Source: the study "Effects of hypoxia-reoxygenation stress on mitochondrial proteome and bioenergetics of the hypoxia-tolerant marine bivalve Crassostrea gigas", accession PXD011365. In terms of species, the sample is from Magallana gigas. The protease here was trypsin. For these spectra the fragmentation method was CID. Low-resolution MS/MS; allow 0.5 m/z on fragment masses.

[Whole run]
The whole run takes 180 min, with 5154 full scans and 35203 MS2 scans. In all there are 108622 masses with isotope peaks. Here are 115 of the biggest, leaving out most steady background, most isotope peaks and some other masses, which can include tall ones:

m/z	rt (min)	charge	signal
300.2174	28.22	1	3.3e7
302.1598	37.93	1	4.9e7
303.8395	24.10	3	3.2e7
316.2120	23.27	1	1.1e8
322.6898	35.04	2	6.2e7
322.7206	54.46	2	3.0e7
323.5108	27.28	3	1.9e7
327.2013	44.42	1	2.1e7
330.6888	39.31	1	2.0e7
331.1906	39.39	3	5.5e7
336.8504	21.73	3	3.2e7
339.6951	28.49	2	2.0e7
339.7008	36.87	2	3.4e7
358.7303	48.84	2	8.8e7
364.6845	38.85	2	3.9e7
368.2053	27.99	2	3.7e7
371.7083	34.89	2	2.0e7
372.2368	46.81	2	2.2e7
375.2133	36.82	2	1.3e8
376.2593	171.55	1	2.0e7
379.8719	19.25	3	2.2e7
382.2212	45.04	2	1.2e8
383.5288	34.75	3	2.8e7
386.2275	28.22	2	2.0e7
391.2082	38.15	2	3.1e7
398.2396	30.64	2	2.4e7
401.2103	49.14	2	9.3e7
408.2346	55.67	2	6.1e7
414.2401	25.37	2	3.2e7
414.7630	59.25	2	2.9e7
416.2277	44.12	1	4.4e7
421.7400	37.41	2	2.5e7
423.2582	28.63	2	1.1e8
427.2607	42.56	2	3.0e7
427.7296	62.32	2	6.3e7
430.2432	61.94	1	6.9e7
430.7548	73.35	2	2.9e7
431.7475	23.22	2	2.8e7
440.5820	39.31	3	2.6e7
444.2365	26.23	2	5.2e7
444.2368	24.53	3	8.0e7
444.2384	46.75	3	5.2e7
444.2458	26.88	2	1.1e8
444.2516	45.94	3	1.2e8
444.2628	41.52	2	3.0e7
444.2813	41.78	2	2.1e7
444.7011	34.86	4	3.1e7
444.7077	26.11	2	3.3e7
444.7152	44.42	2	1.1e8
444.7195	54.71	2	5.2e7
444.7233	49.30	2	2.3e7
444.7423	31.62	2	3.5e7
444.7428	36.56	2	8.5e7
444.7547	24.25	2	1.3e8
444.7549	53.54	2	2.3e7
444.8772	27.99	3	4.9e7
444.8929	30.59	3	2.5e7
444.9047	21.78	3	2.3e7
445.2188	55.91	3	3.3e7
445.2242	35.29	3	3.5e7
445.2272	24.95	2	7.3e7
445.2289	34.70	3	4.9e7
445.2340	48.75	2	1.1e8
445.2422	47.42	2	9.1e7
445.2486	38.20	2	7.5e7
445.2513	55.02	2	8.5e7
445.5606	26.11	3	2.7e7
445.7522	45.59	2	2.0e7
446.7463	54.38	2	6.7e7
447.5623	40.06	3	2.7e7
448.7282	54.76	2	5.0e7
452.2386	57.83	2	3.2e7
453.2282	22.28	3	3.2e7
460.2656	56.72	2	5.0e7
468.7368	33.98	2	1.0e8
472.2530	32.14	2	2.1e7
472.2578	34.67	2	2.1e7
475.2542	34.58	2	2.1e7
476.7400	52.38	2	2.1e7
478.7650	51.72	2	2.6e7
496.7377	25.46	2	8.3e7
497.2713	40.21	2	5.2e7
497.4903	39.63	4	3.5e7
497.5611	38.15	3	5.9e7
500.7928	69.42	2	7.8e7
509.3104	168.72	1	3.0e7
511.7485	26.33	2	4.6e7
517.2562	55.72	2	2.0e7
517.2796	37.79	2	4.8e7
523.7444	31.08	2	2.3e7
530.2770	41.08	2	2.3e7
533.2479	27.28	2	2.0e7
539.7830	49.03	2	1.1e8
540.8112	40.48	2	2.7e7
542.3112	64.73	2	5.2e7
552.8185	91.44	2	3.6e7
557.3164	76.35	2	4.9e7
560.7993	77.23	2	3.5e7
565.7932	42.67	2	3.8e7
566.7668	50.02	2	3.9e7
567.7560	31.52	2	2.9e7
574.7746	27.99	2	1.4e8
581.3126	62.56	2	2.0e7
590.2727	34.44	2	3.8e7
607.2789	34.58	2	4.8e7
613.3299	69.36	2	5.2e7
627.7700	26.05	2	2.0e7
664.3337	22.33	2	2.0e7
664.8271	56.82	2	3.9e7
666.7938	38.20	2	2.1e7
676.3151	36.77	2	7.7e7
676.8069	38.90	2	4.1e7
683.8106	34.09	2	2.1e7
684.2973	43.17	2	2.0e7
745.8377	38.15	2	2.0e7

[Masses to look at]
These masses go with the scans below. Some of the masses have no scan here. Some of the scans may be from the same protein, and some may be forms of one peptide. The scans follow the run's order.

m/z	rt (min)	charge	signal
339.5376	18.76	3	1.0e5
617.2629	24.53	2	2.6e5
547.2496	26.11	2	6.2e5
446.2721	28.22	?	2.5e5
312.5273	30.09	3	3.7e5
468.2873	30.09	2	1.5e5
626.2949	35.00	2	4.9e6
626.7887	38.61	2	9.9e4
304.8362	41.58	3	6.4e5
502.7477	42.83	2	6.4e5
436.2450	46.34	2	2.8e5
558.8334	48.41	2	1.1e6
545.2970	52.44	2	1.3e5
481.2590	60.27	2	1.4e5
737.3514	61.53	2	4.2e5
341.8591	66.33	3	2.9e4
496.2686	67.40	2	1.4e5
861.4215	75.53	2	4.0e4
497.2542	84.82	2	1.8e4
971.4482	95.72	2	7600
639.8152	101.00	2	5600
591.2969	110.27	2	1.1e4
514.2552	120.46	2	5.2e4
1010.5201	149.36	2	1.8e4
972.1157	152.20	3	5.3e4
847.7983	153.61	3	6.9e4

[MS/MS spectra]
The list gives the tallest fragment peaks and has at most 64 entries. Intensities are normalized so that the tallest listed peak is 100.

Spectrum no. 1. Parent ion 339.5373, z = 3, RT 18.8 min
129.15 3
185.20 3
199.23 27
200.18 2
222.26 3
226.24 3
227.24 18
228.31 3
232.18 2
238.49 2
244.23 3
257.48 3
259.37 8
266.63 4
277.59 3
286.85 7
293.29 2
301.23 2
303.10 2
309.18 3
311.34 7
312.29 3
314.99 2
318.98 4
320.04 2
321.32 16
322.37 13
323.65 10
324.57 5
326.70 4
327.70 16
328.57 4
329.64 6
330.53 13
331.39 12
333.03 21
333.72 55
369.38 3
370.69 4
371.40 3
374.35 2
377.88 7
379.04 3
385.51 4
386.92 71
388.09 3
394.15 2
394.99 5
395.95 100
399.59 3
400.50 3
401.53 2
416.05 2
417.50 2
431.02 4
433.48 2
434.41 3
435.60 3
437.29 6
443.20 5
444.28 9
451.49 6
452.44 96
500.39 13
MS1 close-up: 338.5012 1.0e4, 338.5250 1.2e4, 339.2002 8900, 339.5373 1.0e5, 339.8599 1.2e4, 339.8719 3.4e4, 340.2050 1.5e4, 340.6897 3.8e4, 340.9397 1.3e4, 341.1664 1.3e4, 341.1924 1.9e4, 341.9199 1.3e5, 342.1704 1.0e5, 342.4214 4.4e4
Call: unknown

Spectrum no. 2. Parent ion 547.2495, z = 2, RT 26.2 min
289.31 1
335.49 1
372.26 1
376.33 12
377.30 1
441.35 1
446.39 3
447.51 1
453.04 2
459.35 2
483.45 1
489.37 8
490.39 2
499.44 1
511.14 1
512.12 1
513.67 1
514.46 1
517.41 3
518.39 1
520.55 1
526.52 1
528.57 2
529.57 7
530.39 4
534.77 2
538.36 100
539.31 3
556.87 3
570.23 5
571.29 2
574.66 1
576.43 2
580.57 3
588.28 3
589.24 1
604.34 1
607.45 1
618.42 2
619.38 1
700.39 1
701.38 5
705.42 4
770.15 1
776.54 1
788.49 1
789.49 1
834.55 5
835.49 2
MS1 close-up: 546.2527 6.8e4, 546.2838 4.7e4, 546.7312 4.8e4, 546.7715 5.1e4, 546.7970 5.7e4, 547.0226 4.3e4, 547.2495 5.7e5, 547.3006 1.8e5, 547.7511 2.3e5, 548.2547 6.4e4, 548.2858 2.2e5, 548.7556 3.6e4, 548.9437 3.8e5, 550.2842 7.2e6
Call: QMESEISNR, probability 99%
Protein: CDK5 regulatory subunit-associated protein 3 (CGI_10023802, K1PYW7, Magallana gigas)
Fragment assignments:
538.36,precursor-H2O 2+
376.33,y(3)
489.37,y(4)
701.38,b(6)-NH3
834.55,y(7)
705.42,y(6)
588.28,b(5)-NH3
835.49,y(7) 13C
490.39,y(4) 13C
377.30,y(3) 13C
589.24,b(5)-NH3 13C

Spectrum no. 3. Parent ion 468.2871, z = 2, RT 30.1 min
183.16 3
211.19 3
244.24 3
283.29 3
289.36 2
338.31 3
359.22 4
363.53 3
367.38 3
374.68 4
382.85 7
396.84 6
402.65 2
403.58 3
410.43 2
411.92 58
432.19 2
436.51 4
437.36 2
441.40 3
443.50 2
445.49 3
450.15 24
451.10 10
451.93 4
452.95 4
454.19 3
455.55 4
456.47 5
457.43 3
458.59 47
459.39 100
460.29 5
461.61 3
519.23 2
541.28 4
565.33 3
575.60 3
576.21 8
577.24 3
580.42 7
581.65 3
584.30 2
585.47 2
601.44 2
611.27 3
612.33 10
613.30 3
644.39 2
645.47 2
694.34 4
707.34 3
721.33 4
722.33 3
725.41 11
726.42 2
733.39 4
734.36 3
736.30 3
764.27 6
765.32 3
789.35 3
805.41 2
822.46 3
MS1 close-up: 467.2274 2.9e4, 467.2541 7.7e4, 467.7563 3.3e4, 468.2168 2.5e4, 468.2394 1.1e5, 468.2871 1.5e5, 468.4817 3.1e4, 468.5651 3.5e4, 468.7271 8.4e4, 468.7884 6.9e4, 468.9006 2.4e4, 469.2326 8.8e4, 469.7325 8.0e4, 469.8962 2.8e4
Call: IPIASGHLK, probability 99%
Protein: Integrin alpha first immunoglubulin-like domain-containing protein (A0A8W8MHK6, Magallana gigas)
Fragment assignments:
459.39,precursor-H2O 2+
411.92,y(8) 2+
725.41,y(7)
612.33,y(6)
541.28,y(5)
822.46,y(8)
211.19,b(2)
613.30,y(6) 13C
789.35,b(8)
183.16,a(2)
726.42,y(7) 13C

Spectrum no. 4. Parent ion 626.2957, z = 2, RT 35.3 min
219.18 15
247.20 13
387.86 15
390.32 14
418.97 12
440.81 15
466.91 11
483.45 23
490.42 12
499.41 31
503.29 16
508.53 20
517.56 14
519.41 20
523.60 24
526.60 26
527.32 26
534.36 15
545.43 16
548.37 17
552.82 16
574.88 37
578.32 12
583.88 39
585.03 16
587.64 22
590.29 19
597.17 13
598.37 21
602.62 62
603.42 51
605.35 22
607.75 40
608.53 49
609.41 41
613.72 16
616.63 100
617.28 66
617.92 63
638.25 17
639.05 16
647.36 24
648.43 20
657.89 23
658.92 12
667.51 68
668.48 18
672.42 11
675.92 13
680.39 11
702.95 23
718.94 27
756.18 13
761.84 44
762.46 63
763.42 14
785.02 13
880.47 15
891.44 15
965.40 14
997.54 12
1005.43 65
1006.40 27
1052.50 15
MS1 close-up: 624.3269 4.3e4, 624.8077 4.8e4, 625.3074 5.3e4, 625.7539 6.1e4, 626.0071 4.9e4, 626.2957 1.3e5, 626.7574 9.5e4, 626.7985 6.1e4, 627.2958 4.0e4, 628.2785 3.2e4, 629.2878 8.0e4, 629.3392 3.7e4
Call: FVNEDGTVNEK, probability 99%
Protein: Dystroglycan 1 (A0A8W8LWL0, Magallana gigas)
Fragment assignments:
617.28,precursor-H2O 2+
1005.43,y(9)
762.46,y(7)
1006.40,y(9) 13C
647.36,y(6)
605.35,b(5)
590.29,y(5)
503.29,y(9) 2+
552.82,y(10) 2+
891.44,y(8)
219.18,a(2)
390.32,y(3)
247.20,b(2)
490.42,b(4)

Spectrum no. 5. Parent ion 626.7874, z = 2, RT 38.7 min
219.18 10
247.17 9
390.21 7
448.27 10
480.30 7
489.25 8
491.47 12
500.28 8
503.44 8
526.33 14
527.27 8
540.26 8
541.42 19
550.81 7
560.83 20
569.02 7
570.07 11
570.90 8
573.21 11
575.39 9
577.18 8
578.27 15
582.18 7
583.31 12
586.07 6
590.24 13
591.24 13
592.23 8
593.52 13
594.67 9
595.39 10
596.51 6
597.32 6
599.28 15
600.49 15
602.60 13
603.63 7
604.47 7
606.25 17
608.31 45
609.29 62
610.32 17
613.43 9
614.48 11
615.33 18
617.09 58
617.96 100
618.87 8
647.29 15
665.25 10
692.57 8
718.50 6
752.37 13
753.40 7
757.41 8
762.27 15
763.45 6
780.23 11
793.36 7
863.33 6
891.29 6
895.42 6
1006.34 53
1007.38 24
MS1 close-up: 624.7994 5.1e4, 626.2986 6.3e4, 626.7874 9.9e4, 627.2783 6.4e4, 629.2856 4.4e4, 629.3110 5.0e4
Relative to scan 4, this peptide measures about 0.98 Da heavier. Shared peaks include scan 4's b(2), y(3), y(5), y(6), y(7) and y(8).
Call: FVN(+0.98)EDGTVNEK, probability 99%
Protein: Dystroglycan 1 (A0A8W8LWL0, Magallana gigas)
Fragment assignments:
617.96,precursor-H2O 2+
1006.34,y(9)
1007.38,y(9) 13C
606.25,b(5)
647.29,y(6)
762.27,y(7)
590.24,y(5)
573.21,y(5)-NH3
219.18,a(2)
247.17,b(2)
489.25,y(4)
390.21,y(3)
891.29,y(8)
863.33,b(8)
763.45,y(7) 13C

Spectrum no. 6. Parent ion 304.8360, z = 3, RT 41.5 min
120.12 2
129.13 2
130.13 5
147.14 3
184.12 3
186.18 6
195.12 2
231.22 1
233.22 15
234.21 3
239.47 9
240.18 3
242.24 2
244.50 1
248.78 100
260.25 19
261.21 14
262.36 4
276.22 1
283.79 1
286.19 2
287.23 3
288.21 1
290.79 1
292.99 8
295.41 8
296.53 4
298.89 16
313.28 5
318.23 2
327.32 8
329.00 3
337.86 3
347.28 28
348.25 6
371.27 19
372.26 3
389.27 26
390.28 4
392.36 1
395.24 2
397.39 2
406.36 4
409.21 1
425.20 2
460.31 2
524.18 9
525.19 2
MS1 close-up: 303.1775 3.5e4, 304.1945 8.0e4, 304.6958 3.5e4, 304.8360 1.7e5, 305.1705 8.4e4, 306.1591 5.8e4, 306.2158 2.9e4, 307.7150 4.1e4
Call: THWVELK, probability 99%
Protein: Dystroglycan 1 (A0A8W8LWL0, Magallana gigas)
Fragment assignments:
389.27,y(3)
260.25,y(2)
371.27,y(3)-H2O
298.89,precursor-H2O 3+
524.18,b(4)
327.32,b(5) 2+
130.13,y(1)-NH3
406.36,y(6) 2+
390.28,y(3) 13C
147.14,y(1)
337.86,y(5) 2+
120.12,b(2) 2+
242.24,y(2)-H2O
525.19,b(4) 13C
425.20,b(3)
129.13,y(1)-H2O

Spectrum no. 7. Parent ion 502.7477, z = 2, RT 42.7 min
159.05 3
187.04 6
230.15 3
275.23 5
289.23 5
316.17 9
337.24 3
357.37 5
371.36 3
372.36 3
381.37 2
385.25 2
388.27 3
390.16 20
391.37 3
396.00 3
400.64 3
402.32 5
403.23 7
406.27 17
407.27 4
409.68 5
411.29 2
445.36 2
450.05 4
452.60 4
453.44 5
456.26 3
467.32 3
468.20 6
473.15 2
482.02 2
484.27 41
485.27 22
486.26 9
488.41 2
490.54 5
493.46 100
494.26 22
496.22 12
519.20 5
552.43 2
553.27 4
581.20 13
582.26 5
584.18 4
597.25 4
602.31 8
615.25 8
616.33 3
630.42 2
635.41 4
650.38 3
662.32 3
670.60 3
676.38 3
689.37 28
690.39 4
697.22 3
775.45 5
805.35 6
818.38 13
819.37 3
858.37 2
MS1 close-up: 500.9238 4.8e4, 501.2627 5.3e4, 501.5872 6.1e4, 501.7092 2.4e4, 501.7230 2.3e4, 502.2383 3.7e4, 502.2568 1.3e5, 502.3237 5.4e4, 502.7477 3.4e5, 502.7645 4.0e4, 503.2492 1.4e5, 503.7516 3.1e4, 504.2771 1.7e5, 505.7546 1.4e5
Call: DAESVLN(+0.98)GAK, probability 98%
Protein: Uncharacterized protein (A0A8W8LS96, Magallana gigas)
Fragment assignments:
493.46,precursor-H2O 2+
484.27,b(5)-H2O
689.37,y(7)
390.16,y(4)
818.38,y(8)
316.17,b(3)
602.31,y(6)
615.25,b(6)
403.23,b(4)
187.04,b(2)
275.23,y(3)
690.39,y(7) 13C
597.25,b(6)-H2O
159.05,a(2)
616.33,b(6) 13C
819.37,y(8) 13C
858.37,b(9)

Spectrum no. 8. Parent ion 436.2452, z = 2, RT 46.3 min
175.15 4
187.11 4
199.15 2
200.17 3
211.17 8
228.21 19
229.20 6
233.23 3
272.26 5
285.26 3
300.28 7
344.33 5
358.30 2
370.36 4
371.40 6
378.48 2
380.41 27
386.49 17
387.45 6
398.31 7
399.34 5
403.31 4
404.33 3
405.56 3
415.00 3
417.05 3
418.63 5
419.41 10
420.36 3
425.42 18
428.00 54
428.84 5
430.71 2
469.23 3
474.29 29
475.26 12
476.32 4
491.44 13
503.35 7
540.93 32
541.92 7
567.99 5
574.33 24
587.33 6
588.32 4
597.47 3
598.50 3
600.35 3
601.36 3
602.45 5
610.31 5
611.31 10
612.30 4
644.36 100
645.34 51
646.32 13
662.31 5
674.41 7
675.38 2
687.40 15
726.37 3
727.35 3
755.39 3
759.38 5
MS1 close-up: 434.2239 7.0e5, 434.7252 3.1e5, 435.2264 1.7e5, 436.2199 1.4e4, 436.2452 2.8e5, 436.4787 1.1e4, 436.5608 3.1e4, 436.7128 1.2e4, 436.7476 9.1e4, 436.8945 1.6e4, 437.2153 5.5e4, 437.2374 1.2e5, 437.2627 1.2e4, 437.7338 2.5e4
Call: VQGIAMPR, probability 98%
Protein: TGS domain-containing protein (A0A8W8KTS4, Magallana gigas)
Fragment assignments:
644.36,y(6)
645.34,y(6) 13C
474.29,y(4)
380.41,b(4)-H2O
228.21,b(2)
475.26,y(4) 13C
211.17,b(2)-NH3
398.31,b(4)
587.33,y(5)
272.26,y(2)
175.15,y(1)
403.31,y(3)
200.17,a(2)
469.23,b(5)
285.26,b(3)
755.39,y(7)-NH3
600.35,b(6)

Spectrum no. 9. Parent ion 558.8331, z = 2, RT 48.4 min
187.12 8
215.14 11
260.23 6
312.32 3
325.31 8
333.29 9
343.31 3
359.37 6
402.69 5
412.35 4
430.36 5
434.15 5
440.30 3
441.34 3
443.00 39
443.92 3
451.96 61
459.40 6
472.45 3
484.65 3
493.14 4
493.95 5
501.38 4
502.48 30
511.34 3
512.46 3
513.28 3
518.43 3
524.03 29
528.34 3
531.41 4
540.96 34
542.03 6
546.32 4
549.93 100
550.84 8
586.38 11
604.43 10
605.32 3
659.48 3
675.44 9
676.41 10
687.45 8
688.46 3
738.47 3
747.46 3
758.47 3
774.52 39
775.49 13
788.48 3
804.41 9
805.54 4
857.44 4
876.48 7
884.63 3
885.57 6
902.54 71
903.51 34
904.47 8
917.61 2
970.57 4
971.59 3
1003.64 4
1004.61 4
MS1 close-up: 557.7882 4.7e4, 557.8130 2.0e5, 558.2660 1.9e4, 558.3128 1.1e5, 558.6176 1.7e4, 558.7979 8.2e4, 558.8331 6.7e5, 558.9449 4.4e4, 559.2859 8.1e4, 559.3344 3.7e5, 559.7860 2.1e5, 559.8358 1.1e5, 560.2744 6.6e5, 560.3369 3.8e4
Call: ITQSTNLVLK, probability 99%
Protein: Neural/ectodermal development factor IMP-L2 (CGI_10012826, K1PWM6, Magallana gigas)
Fragment assignments:
549.93,precursor-H2O 2+
902.54,y(8)
451.96,y(8) 2+
774.52,y(7)
443.00,y(8)-H2O 2+
903.51,y(8) 13C
502.48,y(9) 2+
775.49,y(7) 13C
586.38,y(5)
215.14,b(2)
325.31,b(3)-H2O
687.45,y(6)
187.12,a(2)
260.23,y(2)
885.57,y(8)-NH3
359.37,y(3)
430.36,b(4)
412.35,b(4)-H2O
1003.64,y(9)
970.57,b(9)
857.44,b(8)
531.41,b(5)
472.45,y(4)
513.28,b(5)-H2O
688.46,y(6) 13C
758.47,b(7)
971.59,b(9) 13C
343.31,b(3)

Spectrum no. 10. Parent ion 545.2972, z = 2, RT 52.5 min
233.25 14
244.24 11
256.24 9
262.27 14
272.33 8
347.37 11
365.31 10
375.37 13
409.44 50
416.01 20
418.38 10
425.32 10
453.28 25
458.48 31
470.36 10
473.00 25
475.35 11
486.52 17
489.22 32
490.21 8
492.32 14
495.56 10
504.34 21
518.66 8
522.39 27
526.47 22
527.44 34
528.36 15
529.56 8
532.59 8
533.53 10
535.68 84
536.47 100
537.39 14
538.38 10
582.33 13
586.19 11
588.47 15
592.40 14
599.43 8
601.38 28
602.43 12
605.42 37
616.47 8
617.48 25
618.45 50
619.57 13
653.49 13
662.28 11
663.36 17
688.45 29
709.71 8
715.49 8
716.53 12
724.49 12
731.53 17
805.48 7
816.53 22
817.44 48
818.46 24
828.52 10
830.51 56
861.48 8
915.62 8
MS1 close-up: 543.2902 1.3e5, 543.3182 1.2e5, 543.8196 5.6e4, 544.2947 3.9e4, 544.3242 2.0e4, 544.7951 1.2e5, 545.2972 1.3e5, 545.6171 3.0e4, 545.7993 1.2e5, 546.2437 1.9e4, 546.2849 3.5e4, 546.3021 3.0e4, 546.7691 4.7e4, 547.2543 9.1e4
Call: SSVQALEISR, probability 99%
Protein: F-BAR domain-containing protein (A0A8W8MU40, Magallana gigas)
Fragment assignments:
536.47,precursor-H2O 2+
458.48,y(8) 2+
688.45,y(6)
617.48,y(5)
816.53,y(7)
504.34,y(4)
262.27,y(2)
375.37,y(3)
244.24,y(2)-H2O
828.52,b(8)
256.24,b(3)-H2O
599.43,y(5)-H2O
715.49,b(7)

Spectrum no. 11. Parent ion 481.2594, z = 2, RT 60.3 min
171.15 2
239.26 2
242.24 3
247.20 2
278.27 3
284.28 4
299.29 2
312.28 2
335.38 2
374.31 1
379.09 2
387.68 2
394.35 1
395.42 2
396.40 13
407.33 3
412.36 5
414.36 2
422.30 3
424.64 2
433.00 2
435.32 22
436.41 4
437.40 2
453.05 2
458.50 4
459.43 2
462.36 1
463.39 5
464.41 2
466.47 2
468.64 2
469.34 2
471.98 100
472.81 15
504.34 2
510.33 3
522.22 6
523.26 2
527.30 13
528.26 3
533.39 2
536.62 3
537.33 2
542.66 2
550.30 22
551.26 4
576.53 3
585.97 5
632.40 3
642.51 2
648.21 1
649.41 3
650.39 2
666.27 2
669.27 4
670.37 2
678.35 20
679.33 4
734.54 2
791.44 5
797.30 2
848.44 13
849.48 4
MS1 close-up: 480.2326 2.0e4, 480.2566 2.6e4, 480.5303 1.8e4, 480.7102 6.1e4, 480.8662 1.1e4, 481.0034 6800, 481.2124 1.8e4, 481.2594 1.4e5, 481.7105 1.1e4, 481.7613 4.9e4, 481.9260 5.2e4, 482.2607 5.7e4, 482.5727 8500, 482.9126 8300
Call: IGLQDPYR, probability 98%
Protein: TGS domain-containing protein (A0A8W8KTS4, Magallana gigas)
Fragment assignments:
471.98,precursor-H2O 2+
550.30,y(4)
435.32,y(3)
678.35,y(5)
396.40,y(6) 2+
848.44,y(7)
527.30,b(5)
412.36,b(4)
791.44,y(6)
436.41,y(3) 13C
849.48,y(7) 13C
679.33,y(5) 13C
551.26,y(4) 13C
284.28,b(3)
510.33,b(5)-NH3
528.26,b(5) 13C

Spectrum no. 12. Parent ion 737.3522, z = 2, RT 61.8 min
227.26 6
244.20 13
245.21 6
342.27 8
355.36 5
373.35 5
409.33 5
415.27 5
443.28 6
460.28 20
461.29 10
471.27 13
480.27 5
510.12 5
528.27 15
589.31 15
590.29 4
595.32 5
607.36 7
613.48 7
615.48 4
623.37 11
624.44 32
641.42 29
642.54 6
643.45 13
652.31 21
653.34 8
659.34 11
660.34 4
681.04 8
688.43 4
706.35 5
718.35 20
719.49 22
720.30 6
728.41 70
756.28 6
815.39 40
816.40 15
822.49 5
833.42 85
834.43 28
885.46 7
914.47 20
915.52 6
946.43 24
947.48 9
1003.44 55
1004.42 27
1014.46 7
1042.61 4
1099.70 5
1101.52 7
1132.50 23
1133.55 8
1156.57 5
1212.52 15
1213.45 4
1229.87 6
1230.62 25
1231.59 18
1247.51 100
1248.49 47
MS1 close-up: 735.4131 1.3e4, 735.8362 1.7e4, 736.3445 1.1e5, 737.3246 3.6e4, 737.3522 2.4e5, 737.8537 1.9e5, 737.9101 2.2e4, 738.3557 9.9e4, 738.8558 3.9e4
Call: LIDEGIDEESEPK, probability 99%
Protein: Uncharacterized protein (A0A8W8LS96, Magallana gigas)
Fragment assignments:
1247.51,y(11)
833.42,y(7)
728.41,precursor-H2O 2+
1003.44,y(9)
1248.49,y(11) 13C
815.39,y(7)-H2O
624.44,y(11) 2+
641.42,b(6)
834.43,y(7) 13C
1004.42,y(9) 13C
1230.62,b(11)
946.43,y(8)
1132.50,y(10)
460.28,y(4)
718.35,y(6)
1231.59,b(11) 13C
816.40,y(7)-H2O 13C
528.27,b(5)
589.31,y(5)
1212.52,b(11)-H2O
471.27,b(4)
244.20,y(2)
623.37,b(6)-H2O
947.48,y(8) 13C
681.04,y(12) 2+
342.27,b(3)
1133.55,y(10) 13C
1014.46,b(9)
613.48,a(6)
1101.52,b(10)
885.46,b(8)
642.54,b(6) 13C
756.28,b(7)
355.36,y(3)-H2O
373.35,y(3)
1213.45,b(11)-H2O 13C
590.29,y(5) 13C

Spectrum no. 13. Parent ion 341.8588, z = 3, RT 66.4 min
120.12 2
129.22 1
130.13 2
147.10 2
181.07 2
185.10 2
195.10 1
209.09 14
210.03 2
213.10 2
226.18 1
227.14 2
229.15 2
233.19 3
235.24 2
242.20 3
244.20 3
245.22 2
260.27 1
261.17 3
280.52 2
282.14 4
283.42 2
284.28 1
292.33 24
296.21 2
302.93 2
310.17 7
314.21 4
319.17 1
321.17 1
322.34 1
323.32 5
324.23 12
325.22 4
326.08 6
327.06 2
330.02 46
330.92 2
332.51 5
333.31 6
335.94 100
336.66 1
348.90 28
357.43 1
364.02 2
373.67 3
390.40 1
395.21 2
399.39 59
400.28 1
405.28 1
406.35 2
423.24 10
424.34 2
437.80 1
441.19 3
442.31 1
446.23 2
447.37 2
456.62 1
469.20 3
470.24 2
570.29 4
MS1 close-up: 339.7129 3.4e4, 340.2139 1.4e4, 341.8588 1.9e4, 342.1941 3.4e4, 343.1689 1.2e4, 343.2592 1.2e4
Call: EPTIHWLK, probability 99%
Protein: Neural/ectodermal development factor IMP-L2 (CGI_10012826, K1PWM6, Magallana gigas)
Fragment assignments:
335.94,precursor-H2O 3+
399.39,y(6) 2+
348.90,y(5) 2+
292.33,y(4) 2+
209.09,b(2)-H2O
423.24,b(4)-H2O
310.17,b(3)-H2O
441.19,b(4)
242.20,y(2)-H2O
147.10,y(1)
424.34,b(4)-H2O 13C

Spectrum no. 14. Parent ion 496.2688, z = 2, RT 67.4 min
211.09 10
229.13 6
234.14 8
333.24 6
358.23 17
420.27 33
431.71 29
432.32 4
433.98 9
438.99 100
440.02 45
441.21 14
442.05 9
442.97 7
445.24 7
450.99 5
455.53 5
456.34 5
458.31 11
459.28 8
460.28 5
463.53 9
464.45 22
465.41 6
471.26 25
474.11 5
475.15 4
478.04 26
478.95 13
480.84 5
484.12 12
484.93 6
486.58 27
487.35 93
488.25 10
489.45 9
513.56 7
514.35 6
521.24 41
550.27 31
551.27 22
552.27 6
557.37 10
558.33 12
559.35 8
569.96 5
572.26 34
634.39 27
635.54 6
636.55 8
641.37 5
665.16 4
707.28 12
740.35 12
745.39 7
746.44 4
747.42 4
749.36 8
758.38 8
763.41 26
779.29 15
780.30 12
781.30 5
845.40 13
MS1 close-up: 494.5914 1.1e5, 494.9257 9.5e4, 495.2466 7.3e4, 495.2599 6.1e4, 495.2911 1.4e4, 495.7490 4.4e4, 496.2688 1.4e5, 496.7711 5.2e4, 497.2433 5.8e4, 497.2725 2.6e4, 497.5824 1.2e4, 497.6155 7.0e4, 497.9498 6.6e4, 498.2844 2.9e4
Call: (+42.01)-SVELTSVSK, probability 99%
Protein: Sodium/nucleoside cotransporter (A0A8W8MIC2, Magallana gigas)
Fragment assignments:
487.35,precursor-H2O 2+
521.24,y(5)
572.26,b(5)
420.27,y(4)
431.71,y(8) 2+
634.39,y(6)
763.41,y(7)
471.26,b(4)
358.23,b(3)
845.40,b(8)
740.35,b(7)-H2O
211.09,b(2)-H2O
234.14,y(2)
758.38,b(7)
745.39,y(7)-H2O
333.24,y(3)
229.13,b(2)
635.54,y(6) 13C
641.37,b(6)-H2O

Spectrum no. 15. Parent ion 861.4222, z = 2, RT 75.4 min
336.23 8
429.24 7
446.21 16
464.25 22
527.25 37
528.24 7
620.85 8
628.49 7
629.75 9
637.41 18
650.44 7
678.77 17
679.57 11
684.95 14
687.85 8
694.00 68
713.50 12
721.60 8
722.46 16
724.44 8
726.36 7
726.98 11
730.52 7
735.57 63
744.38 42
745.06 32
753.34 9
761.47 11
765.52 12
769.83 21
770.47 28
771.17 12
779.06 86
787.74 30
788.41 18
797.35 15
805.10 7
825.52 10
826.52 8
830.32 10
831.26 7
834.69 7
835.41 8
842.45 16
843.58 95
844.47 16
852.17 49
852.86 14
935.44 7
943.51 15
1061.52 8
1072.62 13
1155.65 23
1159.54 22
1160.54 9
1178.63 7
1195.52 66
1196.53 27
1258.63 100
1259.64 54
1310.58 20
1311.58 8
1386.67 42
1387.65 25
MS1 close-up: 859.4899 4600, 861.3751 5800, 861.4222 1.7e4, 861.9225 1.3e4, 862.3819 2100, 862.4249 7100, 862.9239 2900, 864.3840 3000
Against scan 11, the neutral mass is about 760.33 Da heavier. Recurring here: that scan's b(5). Shifted by that mass: that scan's y(3) to 1195.52 (y(10) here), y(4) to 1310.58 (y(11) here).
Call: IGLQDPYRESVQTSE, probability 99%
Protein: TGS domain-containing protein (A0A8W8KTS4, Magallana gigas)
Fragment assignments:
1258.63,b(11)
694.00,b(12) 2+
1195.52,y(10)
1259.64,b(11) 13C
852.17,precursor-H2O 2+
744.38,b(13) 2+
1386.67,b(12)
527.25,b(5)
1196.53,y(10) 13C
1387.65,b(12) 13C
1159.54,b(10)
464.25,y(4)
1310.58,y(11)
446.21,y(4)-H2O
943.51,b(8)
1072.62,b(9)
1160.54,b(10) 13C
629.75,b(11) 2+
336.23,y(3)
1311.58,y(11) 13C
650.44,y(6)
1178.63,y(10)-NH3
528.24,b(5) 13C
805.10,y(14) 2+
935.44,y(8)

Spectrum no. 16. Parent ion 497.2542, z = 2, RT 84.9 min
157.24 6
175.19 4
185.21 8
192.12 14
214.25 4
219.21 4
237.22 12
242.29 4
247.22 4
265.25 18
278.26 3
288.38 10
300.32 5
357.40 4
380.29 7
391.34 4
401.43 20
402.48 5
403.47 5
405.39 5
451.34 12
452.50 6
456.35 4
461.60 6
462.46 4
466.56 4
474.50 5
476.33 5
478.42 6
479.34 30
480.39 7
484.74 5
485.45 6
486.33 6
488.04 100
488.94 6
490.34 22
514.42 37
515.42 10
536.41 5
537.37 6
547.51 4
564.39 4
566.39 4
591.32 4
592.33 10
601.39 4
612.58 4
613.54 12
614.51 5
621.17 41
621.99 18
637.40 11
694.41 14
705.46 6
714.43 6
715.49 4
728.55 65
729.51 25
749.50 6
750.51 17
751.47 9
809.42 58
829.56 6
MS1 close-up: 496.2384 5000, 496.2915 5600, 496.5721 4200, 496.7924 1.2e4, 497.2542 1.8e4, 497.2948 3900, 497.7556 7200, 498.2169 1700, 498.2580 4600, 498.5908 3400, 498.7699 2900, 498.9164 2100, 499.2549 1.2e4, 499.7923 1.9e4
Call: ALDGFSLDR, probability 99%
Protein: P-type ATPase A domain-containing protein (CGI_10026787, K1RI27, Magallana gigas)
Fragment assignments:
488.04,precursor-H2O 2+
809.42,y(7)
490.34,y(4)
694.41,y(6)
637.40,y(5)
185.21,b(2)
300.32,b(3)
476.33,a(5)
175.19,y(1)
591.32,b(6)

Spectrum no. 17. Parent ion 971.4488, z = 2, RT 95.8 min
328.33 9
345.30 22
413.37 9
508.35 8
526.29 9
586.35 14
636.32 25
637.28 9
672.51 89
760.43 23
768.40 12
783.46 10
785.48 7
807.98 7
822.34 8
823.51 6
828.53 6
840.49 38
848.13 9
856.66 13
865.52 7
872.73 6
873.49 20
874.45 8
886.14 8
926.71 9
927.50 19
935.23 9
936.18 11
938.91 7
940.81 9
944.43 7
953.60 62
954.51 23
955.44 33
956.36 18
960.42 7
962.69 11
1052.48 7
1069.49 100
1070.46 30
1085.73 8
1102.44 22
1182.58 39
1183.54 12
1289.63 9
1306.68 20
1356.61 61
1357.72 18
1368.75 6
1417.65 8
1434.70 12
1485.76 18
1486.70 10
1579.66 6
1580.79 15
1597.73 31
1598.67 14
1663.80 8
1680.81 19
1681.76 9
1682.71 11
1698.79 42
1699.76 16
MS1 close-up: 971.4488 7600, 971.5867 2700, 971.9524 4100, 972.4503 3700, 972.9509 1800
Call: VIDEEC(+71.04)LNDGFQYTPK, probability 90%
Protein: Proteasome subunit beta type-4 (CGI_10014715, K1QBG8, Magallana gigas)
Fragment assignments:
1069.49,y(9)
1356.61,y(11)
1698.79,b(14)
1182.58,y(10)
840.49,y(7)
955.44,y(8)
1597.73,b(13)
1070.46,y(9) 13C
636.32,y(5)
760.43,b(6)
345.30,y(3)
1102.44,b(9)
1306.68,b(11)
873.49,b(7)
1680.81,b(14)-H2O
1357.72,y(11) 13C
1485.76,y(12)
956.36,y(8) 13C
1699.76,b(14) 13C
1580.79,b(13)-NH3
586.35,b(5)
1598.67,b(13) 13C
856.66,y(14)-H2O 2+
1434.70,b(12)
1183.54,y(10) 13C
962.69,precursor-H2O 2+
1486.70,y(12) 13C
783.46,y(6)
637.28,y(5) 13C
328.33,b(3)
1289.63,b(11)-NH3
526.29,y(9)-H2O 2+
1417.65,b(12)-NH3
508.35,y(4)
874.45,b(7) 13C
865.52,y(14) 2+
807.98,y(13) 2+
1052.48,y(9)-NH3
1579.66,b(13)-H2O

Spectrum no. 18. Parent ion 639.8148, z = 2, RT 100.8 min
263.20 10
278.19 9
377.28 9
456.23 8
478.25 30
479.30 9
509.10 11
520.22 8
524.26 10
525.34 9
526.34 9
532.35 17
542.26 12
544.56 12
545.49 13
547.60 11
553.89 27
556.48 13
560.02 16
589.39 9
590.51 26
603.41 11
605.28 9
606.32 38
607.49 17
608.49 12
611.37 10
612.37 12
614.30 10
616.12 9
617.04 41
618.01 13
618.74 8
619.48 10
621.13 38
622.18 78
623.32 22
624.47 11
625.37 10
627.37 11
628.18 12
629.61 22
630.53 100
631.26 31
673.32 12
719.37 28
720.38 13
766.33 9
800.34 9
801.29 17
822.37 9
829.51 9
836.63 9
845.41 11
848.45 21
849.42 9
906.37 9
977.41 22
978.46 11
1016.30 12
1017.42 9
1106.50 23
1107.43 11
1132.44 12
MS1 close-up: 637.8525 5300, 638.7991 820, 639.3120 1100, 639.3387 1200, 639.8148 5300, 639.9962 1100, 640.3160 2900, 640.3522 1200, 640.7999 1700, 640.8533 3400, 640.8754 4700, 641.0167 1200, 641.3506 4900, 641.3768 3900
Call: TAEEEIQSLMK, probability 99%
Protein: Regulator of microtubule dynamics protein 2 (A0A8W8I2W4, Magallana gigas)
Fragment assignments:
630.53,precursor-H2O 2+
606.32,y(5)
478.25,y(4)
719.37,y(6)
553.89,y(9) 2+
1106.50,y(9)
977.41,y(8)
848.45,y(7)
801.29,b(7)
607.49,y(5) 13C
720.38,y(6) 13C
673.32,b(6)
1132.44,b(10)
542.26,b(5)-H2O
1107.43,y(9) 13C
978.46,y(8) 13C
278.19,y(2)
479.30,y(4) 13C
849.42,y(7) 13C

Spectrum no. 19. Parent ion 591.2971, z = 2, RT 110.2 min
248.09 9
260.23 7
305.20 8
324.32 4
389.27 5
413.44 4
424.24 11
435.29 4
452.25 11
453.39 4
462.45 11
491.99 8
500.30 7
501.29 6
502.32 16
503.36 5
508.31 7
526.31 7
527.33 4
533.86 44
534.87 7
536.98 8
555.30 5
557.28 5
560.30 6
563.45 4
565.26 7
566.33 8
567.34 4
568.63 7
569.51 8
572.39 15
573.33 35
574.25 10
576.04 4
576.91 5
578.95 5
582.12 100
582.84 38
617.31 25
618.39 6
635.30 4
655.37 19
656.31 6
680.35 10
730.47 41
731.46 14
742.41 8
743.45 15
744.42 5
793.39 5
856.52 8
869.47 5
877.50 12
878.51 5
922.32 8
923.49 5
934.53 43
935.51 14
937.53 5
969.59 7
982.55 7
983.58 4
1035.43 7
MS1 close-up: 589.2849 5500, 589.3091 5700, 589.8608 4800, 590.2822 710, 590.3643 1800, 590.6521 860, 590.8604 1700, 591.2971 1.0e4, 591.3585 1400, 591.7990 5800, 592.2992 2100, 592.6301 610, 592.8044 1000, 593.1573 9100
Call: C(+57.02)SGFLDLEIK, probability 99%
Protein: Integrin alpha first immunoglubulin-like domain-containing protein (A0A8W8MHK6, Magallana gigas)
Fragment assignments:
582.12,precursor-H2O 2+
934.53,y(8)
730.47,y(6)
617.31,y(5)
502.32,y(4)
731.46,y(6) 13C
935.51,y(8) 13C
877.50,y(7)
424.24,a(4)
452.25,b(4)
680.35,b(6)
248.09,b(2)
305.20,b(3)
922.32,b(8)
565.26,b(5)
260.23,y(2)
1035.43,b(9)
618.39,y(5) 13C
878.51,y(7) 13C
389.27,y(3)
503.36,y(4) 13C
793.39,b(7)
923.49,b(8) 13C
453.39,b(4) 13C

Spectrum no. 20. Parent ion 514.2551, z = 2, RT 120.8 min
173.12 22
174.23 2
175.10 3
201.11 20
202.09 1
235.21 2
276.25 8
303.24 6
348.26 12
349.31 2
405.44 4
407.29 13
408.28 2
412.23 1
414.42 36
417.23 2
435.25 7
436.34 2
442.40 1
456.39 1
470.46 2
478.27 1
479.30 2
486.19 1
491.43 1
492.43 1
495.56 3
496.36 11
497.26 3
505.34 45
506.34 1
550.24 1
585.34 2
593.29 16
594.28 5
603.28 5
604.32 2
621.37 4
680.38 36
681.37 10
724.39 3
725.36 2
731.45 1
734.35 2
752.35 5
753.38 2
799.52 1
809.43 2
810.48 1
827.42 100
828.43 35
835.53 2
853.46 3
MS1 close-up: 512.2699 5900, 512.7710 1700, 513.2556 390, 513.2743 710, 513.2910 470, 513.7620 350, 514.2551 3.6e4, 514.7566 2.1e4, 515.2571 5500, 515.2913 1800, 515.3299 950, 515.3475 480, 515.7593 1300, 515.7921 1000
Call: SLFSWMTR, probability 99%
Protein: Proteasome subunit beta type-4 (CGI_10014715, K1QBG8, Magallana gigas)
Fragment assignments:
827.42,y(6)
505.34,precursor-H2O 2+
680.38,y(5)
414.42,y(6) 2+
828.43,y(6) 13C
173.12,a(2)
201.11,b(2)
593.29,y(4)
407.29,y(3)
348.26,b(3)
681.37,y(5) 13C
276.25,y(2)
435.25,b(4)
594.28,y(4) 13C
752.35,b(6)
603.28,b(5)-H2O
621.37,b(5)
853.46,b(7)
724.39,a(6)
175.10,y(1)
417.23,b(4)-H2O
809.43,y(6)-H2O
408.28,y(3) 13C
436.34,b(4) 13C
604.32,b(5)-H2O 13C
753.38,b(6) 13C

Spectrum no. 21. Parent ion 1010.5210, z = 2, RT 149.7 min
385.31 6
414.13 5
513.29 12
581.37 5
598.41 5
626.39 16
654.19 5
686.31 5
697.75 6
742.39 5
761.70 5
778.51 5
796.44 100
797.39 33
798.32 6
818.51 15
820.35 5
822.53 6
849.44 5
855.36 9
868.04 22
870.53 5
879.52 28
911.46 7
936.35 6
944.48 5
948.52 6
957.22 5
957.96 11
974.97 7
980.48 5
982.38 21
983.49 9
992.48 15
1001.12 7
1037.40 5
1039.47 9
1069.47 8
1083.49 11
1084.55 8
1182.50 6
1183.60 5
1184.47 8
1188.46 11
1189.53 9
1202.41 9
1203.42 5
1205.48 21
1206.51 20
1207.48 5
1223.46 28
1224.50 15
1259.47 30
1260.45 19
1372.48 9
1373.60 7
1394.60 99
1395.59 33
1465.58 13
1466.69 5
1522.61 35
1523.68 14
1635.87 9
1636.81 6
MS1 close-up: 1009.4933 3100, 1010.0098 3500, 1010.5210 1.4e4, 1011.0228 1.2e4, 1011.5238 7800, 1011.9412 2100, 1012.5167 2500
Call: WVVIGAPLDTLSNAEGYSK, probability 99%
Protein: Integrin alpha first immunoglubulin-like domain-containing protein (A0A8W8MHK6, Magallana gigas)
Fragment assignments:
1394.60,y(13)
1522.61,y(15)
1395.59,y(13) 13C
868.04,y(17) 2+
626.39,b(6)
818.51,b(8)-H2O or y(16) 2+
1523.68,y(15) 13C
1465.58,y(14)
855.36,y(8)
1635.87,y(16)
1184.47,y(11)
1069.47,y(10)
697.75,y(13) 2+
385.31,b(3)
1636.81,y(16) 13C
598.41,a(6)
1466.69,y(14) 13C
654.19,y(6)
761.70,y(15) 2+

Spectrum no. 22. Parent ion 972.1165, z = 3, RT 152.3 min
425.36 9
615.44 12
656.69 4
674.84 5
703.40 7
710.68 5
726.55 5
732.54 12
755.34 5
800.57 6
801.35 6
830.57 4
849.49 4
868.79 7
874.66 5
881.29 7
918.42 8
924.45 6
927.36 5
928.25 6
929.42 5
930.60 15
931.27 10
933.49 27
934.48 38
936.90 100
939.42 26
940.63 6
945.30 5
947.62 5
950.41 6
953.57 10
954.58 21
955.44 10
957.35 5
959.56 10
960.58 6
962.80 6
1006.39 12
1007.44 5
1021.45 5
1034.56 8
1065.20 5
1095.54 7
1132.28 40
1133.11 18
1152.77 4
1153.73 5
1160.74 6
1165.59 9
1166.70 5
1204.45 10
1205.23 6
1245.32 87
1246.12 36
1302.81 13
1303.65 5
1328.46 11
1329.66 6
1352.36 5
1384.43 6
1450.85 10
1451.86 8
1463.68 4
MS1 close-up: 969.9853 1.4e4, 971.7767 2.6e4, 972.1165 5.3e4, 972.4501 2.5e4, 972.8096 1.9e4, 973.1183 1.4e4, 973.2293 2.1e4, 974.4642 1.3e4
Call: unknown

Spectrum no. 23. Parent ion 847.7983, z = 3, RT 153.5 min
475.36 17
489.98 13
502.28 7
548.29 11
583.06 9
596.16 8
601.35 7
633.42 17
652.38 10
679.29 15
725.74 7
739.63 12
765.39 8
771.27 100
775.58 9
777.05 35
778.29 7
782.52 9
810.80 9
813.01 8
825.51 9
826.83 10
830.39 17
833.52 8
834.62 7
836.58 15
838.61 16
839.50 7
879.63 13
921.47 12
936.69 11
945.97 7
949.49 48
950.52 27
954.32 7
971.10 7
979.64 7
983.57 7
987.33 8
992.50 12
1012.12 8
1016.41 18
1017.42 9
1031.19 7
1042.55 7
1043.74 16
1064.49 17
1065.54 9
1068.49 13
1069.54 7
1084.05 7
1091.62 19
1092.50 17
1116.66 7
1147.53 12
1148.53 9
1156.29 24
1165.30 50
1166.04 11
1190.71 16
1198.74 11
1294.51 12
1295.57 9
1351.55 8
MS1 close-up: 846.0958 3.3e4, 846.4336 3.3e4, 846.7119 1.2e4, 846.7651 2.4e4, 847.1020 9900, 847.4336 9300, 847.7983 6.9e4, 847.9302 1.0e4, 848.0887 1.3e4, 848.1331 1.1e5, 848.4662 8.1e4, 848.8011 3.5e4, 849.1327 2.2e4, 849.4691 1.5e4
Call: no peptide assigned

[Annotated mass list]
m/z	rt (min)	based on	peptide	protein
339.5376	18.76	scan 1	unknown	-
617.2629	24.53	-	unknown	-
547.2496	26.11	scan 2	QMESEISNR	CDK5 regulatory subunit-associated protein 3 (K1PYW7)
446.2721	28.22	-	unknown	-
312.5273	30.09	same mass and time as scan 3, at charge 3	IPIASGHLK	Integrin alpha first immunoglubulin-like domain-containing protein (A0A8W8MHK6)
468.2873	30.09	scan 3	IPIASGHLK	Integrin alpha first immunoglubulin-like domain-containing protein (A0A8W8MHK6)
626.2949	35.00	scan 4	FVNEDGTVNEK	Dystroglycan 1 (A0A8W8LWL0)
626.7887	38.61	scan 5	FVN(+0.98)EDGTVNEK	Dystroglycan 1 (A0A8W8LWL0)
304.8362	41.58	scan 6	THWVELK	Dystroglycan 1 (A0A8W8LWL0)
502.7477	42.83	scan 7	DAESVLN(+0.98)GAK	Uncharacterized protein (A0A8W8LS96)
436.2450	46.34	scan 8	VQGIAMPR	TGS domain-containing protein (A0A8W8KTS4)
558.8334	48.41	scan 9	ITQSTNLVLK	Neural/ectodermal development factor IMP-L2 (K1PWM6)
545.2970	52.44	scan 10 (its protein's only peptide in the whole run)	SSVQALEISR	F-BAR domain-containing protein (A0A8W8MU40) (rests on one peptide)
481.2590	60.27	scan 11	IGLQDPYR	TGS domain-containing protein (A0A8W8KTS4)
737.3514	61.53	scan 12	LIDEGIDEESEPK	Uncharacterized protein (A0A8W8LS96)
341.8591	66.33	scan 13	EPTIHWLK	Neural/ectodermal development factor IMP-L2 (K1PWM6)
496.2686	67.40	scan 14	(+42.01)-SVELTSVSK	Sodium/nucleoside cotransporter (A0A8W8MIC2)
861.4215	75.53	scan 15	IGLQDPYRESVQTSE	TGS domain-containing protein (A0A8W8KTS4)
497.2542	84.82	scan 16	ALDGFSLDR	P-type ATPase A domain-containing protein (K1RI27)
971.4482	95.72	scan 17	VIDEEC(+71.04)LNDGFQYTPK	Proteasome subunit beta type-4 (K1QBG8)
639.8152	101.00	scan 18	TAEEEIQSLMK	Regulator of microtubule dynamics protein 2 (A0A8W8I2W4)
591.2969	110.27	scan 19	C(+57.02)SGFLDLEIK	Integrin alpha first immunoglubulin-like domain-containing protein (A0A8W8MHK6)
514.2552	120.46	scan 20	SLFSWMTR	Proteasome subunit beta type-4 (K1QBG8)
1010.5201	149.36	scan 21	WVVIGAPLDTLSNAEGYSK	Integrin alpha first immunoglubulin-like domain-containing protein (A0A8W8MHK6)
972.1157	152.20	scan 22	unknown	-
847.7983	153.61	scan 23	unknown	-

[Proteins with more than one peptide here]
- Scans 3, 19 and 21: 3 peptides of Integrin alpha first immunoglubulin-like domain-containing protein (A0A8W8MHK6, Magallana gigas). These scans cover residues 69-87, 814-822 and 836-845 of its 1059 residues.
- Scans 4, 5 and 6: 2 peptides of Dystroglycan 1 (A0A8W8LWL0, Magallana gigas). These scans cover residues 525-531 and 660-670 of its 879 residues.
- Scans 7 and 12: 2 peptides of Uncharacterized protein (A0A8W8LS96, Magallana gigas). These scans cover residues 107-116 and 149-161 of its 275 residues.
- Scans 8, 11 and 15: 3 peptides of TGS domain-containing protein (A0A8W8KTS4, Magallana gigas). These scans cover residues 305-312 and 331-345 of its 345 residues.
- Scans 9 and 13: 2 peptides of Neural/ectodermal development factor IMP-L2 (CGI_10012826, K1PWM6, Magallana gigas). These scans cover residues 64-71 and 131-140 of its 282 residues.
- Scans 17 and 20: 2 peptides of Proteasome subunit beta type-4 (CGI_10014715, K1QBG8, Magallana gigas). These scans cover residues 111-134 of its 698 residues.